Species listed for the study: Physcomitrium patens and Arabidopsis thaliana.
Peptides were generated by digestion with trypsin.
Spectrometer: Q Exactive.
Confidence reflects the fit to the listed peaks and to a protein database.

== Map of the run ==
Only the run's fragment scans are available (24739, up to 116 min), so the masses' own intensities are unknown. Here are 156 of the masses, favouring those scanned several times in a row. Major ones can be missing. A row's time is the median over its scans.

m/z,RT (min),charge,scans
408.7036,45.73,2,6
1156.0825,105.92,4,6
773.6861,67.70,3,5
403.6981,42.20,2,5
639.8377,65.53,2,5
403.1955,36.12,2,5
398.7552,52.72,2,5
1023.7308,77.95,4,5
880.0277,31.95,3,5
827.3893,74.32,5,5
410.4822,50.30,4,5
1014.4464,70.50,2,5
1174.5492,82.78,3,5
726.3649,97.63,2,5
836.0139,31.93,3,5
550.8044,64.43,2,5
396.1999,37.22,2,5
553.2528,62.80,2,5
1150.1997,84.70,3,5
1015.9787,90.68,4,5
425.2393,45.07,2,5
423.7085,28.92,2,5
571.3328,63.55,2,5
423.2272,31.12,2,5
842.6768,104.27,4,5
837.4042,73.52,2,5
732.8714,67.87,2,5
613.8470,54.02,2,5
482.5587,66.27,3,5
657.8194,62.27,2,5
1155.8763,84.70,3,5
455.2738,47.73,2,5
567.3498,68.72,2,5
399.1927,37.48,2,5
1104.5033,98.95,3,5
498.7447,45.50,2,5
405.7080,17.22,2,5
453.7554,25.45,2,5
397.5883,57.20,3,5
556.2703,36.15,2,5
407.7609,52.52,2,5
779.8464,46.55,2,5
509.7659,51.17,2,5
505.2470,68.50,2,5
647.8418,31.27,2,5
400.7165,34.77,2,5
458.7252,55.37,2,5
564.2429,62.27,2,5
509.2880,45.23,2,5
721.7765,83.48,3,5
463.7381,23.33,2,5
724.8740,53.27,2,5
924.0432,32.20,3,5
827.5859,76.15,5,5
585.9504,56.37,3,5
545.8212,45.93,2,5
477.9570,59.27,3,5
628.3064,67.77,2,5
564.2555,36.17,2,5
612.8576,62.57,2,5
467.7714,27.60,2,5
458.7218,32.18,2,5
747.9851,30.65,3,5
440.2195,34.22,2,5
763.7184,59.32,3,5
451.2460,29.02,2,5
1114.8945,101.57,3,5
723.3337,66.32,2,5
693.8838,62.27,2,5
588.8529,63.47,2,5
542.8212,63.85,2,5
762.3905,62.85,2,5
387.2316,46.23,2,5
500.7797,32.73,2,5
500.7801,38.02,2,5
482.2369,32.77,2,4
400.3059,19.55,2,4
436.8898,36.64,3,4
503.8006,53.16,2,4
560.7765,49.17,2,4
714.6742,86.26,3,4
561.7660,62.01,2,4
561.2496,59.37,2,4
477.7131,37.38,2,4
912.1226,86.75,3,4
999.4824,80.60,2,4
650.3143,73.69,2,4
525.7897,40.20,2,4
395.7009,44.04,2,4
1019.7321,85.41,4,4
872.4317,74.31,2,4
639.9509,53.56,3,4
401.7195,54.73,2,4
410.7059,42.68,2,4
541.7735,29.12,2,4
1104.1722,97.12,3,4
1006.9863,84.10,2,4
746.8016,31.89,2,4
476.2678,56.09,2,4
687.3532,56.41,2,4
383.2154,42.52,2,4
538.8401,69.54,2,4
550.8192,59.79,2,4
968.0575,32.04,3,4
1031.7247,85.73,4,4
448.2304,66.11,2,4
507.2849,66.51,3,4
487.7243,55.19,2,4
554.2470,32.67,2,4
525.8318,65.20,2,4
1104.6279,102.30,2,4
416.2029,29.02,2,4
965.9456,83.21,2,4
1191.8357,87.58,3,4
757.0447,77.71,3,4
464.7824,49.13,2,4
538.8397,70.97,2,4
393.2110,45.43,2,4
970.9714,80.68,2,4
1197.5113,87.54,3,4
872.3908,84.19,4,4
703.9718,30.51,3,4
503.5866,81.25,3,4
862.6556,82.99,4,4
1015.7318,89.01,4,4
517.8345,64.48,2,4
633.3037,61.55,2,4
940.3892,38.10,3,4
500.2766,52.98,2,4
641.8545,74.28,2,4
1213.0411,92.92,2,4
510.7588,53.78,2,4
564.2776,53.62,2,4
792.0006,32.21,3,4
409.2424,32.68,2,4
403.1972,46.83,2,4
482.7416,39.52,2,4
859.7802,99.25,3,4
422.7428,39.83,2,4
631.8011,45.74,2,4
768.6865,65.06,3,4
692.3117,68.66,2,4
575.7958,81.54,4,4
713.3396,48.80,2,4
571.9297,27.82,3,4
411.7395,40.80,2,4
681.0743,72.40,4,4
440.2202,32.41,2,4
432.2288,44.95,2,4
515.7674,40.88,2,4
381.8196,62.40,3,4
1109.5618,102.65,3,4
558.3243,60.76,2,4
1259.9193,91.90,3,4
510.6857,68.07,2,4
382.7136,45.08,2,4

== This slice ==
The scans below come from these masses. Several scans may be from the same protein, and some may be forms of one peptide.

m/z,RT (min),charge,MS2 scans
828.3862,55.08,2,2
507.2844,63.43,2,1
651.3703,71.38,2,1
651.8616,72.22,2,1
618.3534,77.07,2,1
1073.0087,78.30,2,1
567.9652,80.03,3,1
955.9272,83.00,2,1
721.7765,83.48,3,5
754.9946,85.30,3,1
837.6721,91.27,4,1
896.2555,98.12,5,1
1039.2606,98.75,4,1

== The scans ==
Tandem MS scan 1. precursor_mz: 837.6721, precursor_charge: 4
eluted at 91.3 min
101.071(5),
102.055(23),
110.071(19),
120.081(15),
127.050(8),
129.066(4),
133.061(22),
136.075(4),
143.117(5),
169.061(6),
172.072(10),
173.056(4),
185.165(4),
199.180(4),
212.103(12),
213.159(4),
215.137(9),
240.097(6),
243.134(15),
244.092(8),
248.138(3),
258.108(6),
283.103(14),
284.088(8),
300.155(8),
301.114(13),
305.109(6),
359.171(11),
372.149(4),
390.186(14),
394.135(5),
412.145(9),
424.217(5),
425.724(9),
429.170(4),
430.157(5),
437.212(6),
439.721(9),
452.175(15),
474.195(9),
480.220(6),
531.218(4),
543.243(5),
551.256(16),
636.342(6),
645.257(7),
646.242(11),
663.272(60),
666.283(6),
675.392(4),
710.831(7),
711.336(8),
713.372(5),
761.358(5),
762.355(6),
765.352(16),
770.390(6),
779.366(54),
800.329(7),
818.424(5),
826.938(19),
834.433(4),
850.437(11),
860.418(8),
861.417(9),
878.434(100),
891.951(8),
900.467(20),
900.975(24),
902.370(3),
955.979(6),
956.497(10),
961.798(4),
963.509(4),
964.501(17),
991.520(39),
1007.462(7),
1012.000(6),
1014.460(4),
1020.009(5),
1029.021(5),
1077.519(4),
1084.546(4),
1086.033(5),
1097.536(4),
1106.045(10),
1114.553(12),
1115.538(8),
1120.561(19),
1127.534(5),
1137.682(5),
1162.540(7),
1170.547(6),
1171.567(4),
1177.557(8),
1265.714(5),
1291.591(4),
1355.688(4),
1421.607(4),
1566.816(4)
Proposed sequence: unknown

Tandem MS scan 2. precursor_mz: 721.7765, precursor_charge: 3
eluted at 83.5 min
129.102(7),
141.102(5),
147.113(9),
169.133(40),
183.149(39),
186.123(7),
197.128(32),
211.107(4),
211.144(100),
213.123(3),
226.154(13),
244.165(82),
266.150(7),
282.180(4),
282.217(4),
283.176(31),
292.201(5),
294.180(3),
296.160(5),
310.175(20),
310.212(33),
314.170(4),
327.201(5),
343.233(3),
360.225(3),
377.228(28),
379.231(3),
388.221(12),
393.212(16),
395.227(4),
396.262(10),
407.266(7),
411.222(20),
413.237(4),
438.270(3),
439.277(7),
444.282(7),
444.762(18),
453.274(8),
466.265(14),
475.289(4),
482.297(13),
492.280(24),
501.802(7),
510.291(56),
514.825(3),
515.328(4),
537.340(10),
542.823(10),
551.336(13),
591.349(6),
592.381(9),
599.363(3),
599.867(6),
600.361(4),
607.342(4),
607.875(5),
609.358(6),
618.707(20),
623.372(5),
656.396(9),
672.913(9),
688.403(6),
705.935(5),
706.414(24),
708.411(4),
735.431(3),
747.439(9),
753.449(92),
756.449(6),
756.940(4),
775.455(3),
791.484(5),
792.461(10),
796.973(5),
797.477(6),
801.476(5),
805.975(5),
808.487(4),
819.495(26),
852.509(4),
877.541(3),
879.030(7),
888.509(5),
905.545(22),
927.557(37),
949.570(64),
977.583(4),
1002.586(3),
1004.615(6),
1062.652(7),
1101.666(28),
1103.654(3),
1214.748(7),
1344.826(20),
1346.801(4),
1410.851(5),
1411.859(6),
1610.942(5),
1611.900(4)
Proposed sequence: unassigned

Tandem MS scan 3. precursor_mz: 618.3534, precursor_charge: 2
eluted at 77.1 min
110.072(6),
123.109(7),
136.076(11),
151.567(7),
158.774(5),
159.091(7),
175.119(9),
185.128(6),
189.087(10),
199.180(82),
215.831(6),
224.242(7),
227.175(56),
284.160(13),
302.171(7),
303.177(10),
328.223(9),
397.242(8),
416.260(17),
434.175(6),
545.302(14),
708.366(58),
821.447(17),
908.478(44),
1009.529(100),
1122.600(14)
Proposed sequence: ILTSLYELGAR (0.99)
Peak annotations:
ion	m/z
imm Y	136.08
y1	175.12
int TS	189.09
a2	199.18
b2	227.18
int LTS-18	284.16
int LTS	302.17
y3	303.18
b3	328.22
b4-18	397.24
y4	416.26
y5	545.30
y6	708.37
y7	821.45
y8	908.48
y9	1009.53
y10	1122.60

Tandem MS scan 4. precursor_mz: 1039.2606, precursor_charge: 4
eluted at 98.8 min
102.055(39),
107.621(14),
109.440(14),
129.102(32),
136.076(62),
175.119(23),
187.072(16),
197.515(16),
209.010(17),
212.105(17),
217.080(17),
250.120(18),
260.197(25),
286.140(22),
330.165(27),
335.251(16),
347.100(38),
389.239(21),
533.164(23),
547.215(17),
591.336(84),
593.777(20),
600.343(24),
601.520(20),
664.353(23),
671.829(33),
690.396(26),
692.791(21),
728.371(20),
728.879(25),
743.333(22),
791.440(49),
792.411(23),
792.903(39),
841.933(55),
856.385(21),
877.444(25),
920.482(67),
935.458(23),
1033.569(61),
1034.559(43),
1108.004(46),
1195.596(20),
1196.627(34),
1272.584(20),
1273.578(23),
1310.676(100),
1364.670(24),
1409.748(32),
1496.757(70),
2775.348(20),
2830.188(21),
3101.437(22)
Proposed sequence: RVESKPGSATAEEIGAVADC(cam)GELSELSVNYLETVTTELK isolated at M+1 (0.90)
Peak annotations:
ion	m/z
imm E	102.06
y1-18	129.10
imm Y	136.08
int AD	187.07
int ES	217.08
y2	260.20
int VAD	286.14
int ELS	330.17
int ADC(cam)	347.10
y3	389.24
y5	591.34
b5	600.34
b13^2	671.83
y6	690.40
b14^2	728.37
b14^2 13C	728.88
y7	791.44
b16^2	792.41
b17^2	841.93
b18^2	877.44
y8	920.48
y9	1033.57
y18^2	1034.56
b22^2	1108.00
b12-18	1195.60
y10	1196.63
b25^2	1272.58
y11	1310.68
y12	1409.75
y13	1496.76

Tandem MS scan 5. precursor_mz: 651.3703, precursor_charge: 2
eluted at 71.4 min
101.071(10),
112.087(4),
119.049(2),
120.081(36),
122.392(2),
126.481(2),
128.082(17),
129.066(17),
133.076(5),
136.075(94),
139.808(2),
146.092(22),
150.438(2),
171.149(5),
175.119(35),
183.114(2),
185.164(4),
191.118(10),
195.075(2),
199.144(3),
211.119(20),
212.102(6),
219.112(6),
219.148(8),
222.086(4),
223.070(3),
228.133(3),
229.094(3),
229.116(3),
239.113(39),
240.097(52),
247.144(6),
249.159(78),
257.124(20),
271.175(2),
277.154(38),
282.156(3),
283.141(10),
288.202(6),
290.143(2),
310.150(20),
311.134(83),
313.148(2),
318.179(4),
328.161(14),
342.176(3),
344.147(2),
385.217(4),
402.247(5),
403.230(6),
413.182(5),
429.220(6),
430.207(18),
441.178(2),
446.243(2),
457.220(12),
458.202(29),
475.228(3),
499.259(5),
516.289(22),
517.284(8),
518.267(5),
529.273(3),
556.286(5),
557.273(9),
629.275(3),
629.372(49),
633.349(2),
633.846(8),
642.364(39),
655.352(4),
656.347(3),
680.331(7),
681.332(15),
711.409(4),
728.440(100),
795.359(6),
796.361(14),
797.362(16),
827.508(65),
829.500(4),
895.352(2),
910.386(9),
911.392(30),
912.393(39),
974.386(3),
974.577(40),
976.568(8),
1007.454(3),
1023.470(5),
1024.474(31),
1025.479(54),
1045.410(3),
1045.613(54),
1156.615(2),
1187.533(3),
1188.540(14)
Proposed sequence: QQAFVVINNLR (0.99)
Peak annotations:
ion	m/z
a1	101.07
imm R-17	112.09
imm F	120.08
int VV-28	171.15
y1	175.12
int AF-28	191.12
int VV	199.14
int AF	219.11
int FV-28	219.15
int IN	228.13
int NN	229.09
b2-18	239.11
b2-17	240.10
int FV	247.14
b2	257.12
y2-17	271.18
y2	288.20
b3-18	310.15
b3-17	311.13
int AFV	318.18
b3	328.16
int INN	342.18
y3-17	385.22
y3	402.25
b4-18	457.22
b4-17	458.20
b4	475.23
y4-17	499.26
y4	516.29
b5-18	556.29
b5-17	557.27
y5	629.37
p-18^2	642.36
b6-18	655.35
y6-17	711.41
y6	728.44
y7	827.51
y8	974.58
y9	1045.61

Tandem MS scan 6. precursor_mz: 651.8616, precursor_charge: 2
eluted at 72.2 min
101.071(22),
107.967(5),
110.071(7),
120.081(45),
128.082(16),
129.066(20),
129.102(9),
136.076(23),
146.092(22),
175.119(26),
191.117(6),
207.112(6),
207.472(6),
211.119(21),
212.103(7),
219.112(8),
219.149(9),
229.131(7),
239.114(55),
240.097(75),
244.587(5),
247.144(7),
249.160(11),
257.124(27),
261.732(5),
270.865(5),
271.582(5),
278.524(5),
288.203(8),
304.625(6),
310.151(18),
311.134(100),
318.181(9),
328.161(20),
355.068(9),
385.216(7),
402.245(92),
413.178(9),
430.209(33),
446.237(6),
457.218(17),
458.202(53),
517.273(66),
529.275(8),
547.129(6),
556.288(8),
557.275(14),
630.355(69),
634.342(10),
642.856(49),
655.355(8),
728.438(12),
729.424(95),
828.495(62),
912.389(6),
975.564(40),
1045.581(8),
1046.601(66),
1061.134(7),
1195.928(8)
Relative to scan 5, this peptide measures about 0.98 Da heavier. Recurring here: scan 5's b2, b3, y1, y2 and y3. Shifted by that mass: that scan's y4 to 517.27, y5 to 630.36, y6 to 729.42, y7 to 828.50, y8 to 975.56.
Proposed sequence: QQAFVVIN(deam)NLR (0.98)
Peak annotations:
ion	m/z
a1	101.07
imm F	120.08
y1	175.12
int AF-28	191.12
int AF	219.11
int FV-28	219.15
a2	229.13
b2-18	239.11
b2-17	240.10
int FV	247.14
b2	257.12
y2	288.20
b3-18	310.15
b3-17	311.13
int AFV	318.18
b3	328.16
y3-17	385.22
y3	402.25
int QAFV	446.24
b4-18	457.22
b4-17	458.20
y4	517.27
b5-18	556.29
b5-17	557.28
y5	630.36
p-18^2	642.86
b6-18	655.36
y6	729.42
y7	828.50
y8	975.56
y9	1046.60

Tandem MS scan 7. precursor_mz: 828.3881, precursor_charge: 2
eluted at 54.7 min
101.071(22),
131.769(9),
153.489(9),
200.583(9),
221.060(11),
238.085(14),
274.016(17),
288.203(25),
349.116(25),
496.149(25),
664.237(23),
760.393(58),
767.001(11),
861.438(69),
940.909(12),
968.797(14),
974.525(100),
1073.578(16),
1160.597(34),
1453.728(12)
Proposed sequence: M(diox)GQM(ox)SVLTGTQGEIR (0.90)
Peak annotations:
ion	m/z
imm Q	101.07
b2	221.06
y2	288.20
b3	349.12
b4	496.15
b6-18	664.24
y7	760.39
y8	861.44
y9	974.53
y10	1073.58

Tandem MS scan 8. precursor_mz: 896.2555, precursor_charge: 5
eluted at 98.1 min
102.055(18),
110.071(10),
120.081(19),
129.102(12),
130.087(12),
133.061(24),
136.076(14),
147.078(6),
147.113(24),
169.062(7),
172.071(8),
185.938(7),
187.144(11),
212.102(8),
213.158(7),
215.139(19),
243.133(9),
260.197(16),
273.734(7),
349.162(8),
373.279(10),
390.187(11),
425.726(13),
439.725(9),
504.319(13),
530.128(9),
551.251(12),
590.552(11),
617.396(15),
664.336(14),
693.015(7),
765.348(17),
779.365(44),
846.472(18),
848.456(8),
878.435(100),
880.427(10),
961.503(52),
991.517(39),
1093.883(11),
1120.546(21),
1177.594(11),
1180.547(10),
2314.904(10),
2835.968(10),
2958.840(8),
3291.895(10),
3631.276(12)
Proposed sequence: LGEHNIDVLEGN(deam)EQFINAAKIITHPNFNGNTLDNDIMLIK isolated at M+1 (0.15); LGEHNIDVLEGNEQFIN(deam)AAKIITHPNFN(deam)GNTLDNDIMLIK (0.10); LGEHNIDVLEGNEQFINAAKIITHPN(deam)FN(deam)GNTLDNDIMLIK (0.10); LGEHNIDVLEGNEQFINAAKIITHPNFN(deam)GN(deam)TLDNDIMLIK (0.10)
Peak annotations, assuming the first:
ion	m/z
imm E	102.06
imm H	110.07
imm F	120.08
y1-18	129.10
y1-17	130.09
y1	147.11
int NG	172.07
y3^2	187.14
int PN	212.10
int VL	213.16
int IT	215.14
int LE	243.13
y2	260.20
int HPN	349.16
y3	373.28
b7^2	390.19
b8^2	439.73
y4	504.32
b5	551.25
y5	617.40
b6	664.34
b7	779.37
y7	846.47
b8	878.44
y8	961.50
b9	991.52
b10	1120.55
b11	1177.59

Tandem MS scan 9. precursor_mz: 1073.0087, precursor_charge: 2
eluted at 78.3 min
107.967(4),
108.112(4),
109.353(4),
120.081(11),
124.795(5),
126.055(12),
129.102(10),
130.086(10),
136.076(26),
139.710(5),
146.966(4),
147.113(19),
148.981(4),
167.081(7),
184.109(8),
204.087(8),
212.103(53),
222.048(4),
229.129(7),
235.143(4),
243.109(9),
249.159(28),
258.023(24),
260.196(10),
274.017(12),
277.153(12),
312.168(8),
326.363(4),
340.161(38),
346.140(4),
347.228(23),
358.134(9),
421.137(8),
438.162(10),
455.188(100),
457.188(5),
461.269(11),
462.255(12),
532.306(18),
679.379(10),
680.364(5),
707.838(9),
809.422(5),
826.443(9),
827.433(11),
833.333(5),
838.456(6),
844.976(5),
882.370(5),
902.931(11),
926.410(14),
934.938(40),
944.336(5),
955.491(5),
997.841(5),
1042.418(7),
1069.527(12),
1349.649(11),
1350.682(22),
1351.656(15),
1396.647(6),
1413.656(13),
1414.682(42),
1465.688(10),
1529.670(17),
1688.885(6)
Proposed sequence: LYPNQDPTM(ox)NQ(deam)FFANSLK (0.70); LYPNQDPTM(ox)N(deam)QFFANSLK (0.20)
Too few site-determining ions to place the modification firmly.
Peak annotations, assuming the first:
ion	m/z
imm F	120.08
y1-18	129.10
y1-17	130.09
imm Y	136.08
y1	147.11
a2	249.16
y2	260.20
b2	277.15
int PNQ	340.16
int PTM(ox)	346.14
y3	347.23
int NQD	358.13
int PNQD	455.19
y4	461.27
y5	532.31
y6	679.38
y12^2	707.84
y7-17	809.42
y7	826.44
y16-64^2	902.93
y16-17^2	926.41
y16^2	934.94
y8	955.49
y9	1069.53
y12-18	1396.65
y12	1414.68
y13-64	1465.69
y13	1529.67

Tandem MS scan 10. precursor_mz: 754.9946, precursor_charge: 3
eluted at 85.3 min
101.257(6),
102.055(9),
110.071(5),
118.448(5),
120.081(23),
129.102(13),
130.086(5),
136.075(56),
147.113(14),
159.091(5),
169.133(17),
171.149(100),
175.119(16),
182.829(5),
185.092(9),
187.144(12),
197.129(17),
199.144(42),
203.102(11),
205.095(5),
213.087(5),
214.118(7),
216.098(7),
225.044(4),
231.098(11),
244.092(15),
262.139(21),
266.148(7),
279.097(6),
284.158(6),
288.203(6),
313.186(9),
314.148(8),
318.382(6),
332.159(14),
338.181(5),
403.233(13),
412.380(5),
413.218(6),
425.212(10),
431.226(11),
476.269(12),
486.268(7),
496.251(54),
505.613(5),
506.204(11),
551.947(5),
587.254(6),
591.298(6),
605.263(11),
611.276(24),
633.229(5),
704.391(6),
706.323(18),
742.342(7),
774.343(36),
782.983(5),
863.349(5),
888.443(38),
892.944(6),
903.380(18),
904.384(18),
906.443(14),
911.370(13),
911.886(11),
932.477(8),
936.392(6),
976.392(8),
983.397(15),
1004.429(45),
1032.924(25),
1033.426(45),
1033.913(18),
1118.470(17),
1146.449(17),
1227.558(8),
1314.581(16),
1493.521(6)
Proposed sequence: VVNEGEFGEYITEYDASYR, carrying a sodium ion in place of a proton (+21.982 Da) at an undetermined site (0.90)
Peak annotations:
ion	m/z
imm E	102.06
imm F	120.08
imm Y	136.08
a2	171.15
y1	175.12
b2	199.14
int TE-28	203.10
int FG	205.10
int TE-18	213.09
int VN	214.12
int NE-28	216.10
int TE	231.10
int NE	244.09
int YD	279.10
b3	313.19
y2	338.18
y3	425.21
y4	496.25
y5	611.28
y6	774.34
y7	903.38
y7 13C	904.38
y15^2	911.37
b9	983.40
y8	1004.43
y17^2	1032.92
y17^2 13C	1033.43

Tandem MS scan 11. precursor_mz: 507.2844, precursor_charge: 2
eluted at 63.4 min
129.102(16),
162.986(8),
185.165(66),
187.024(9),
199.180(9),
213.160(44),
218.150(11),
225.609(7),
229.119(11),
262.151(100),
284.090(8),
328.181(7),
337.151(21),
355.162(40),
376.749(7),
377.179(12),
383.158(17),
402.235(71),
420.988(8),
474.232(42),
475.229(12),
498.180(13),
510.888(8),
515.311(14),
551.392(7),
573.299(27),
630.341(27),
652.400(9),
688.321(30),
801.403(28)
Proposed sequence: VLIDVPN(deam)SR (0.99)
Peak annotations:
ion	m/z
a2	185.17
b2	213.16
int ID	229.12
y2	262.15
y3	377.18
y4	474.23
y5	573.30
y6	688.32
y7	801.40

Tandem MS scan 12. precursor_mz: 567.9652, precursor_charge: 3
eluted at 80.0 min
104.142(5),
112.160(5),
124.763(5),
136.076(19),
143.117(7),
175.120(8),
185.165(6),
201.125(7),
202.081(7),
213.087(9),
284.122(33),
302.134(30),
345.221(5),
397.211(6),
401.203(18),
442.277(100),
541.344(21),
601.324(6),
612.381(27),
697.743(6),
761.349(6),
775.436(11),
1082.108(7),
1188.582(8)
Proposed sequence: DSVVLSGGPDYAVPLGR (0.99)
Peak annotations:
ion	m/z
imm Y	136.08
y1	175.12
int LS	201.13
int SGG	202.08
int PD	213.09
b3-18	284.12
b3	302.13
y3	345.22
b4	401.20
y4	442.28
y5	541.34
b6	601.32
y6	612.38
y7	775.44
y12	1188.58

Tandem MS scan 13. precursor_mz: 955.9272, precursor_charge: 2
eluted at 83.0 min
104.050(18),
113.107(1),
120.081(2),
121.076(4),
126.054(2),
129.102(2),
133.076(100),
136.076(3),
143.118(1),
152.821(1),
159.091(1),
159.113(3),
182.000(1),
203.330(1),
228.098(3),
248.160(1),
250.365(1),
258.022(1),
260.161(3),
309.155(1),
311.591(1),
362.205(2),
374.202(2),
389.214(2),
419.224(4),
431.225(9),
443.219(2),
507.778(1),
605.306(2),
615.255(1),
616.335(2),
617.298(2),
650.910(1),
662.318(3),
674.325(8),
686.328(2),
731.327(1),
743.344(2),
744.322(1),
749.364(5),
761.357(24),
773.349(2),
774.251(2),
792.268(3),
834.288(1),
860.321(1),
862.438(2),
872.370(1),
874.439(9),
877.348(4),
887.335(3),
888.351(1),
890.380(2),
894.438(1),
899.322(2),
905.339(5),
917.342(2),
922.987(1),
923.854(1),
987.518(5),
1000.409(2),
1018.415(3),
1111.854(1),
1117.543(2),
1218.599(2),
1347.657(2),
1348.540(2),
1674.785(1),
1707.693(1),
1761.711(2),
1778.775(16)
Proposed sequence: no confident match

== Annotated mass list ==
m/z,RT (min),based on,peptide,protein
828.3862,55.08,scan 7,M(diox)GQM(ox)SVLTGTQGEIR,PER12
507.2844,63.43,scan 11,VLIDVPN(deam)SR,Peptidase A1 domain-containing protein (A0A384KZH7)
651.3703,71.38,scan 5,QQAFVVINNLR,PER12
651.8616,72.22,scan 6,QQAFVVIN(deam)NLR,PER12
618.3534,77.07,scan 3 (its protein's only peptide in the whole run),ILTSLYELGAR,At4g28780 (rests on one peptide)
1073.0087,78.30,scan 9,LYPNQDPTM(ox)NQ(deam)FFANSLK (site uncertain),PER12
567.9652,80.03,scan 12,DSVVLSGGPDYAVPLGR,PER12
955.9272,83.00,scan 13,unknown,-
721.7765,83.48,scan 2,unknown,-
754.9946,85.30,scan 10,"VVNEGEFGEYITEYDASYR and a sodium ion in place of a proton (+21.982 Da), position not fixed by the fragments",At1g78830
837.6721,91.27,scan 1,unknown,-
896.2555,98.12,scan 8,LGEHNIDVLEGN(deam)EQFINAAKIITHPNFNGNTLDNDIMLIK isolated at M+1 (only a guess),"Trypsin (P00761) of Sus scrofa, a contaminant, if the peptide is right"
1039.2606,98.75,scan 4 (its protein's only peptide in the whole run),RVESKPGSATAEEIGAVADC(cam)GELSELSVNYLETVTTELK isolated at M+1,PME25 (rests on one peptide)

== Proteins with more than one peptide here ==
- Scans 5, 6, 7, 9 and 12: 4 peptides of Peroxidase 12 (PER12, Q96520). These scans cover residues 117-127, 150-166, 227-244 and 318-332 of its 358 residues.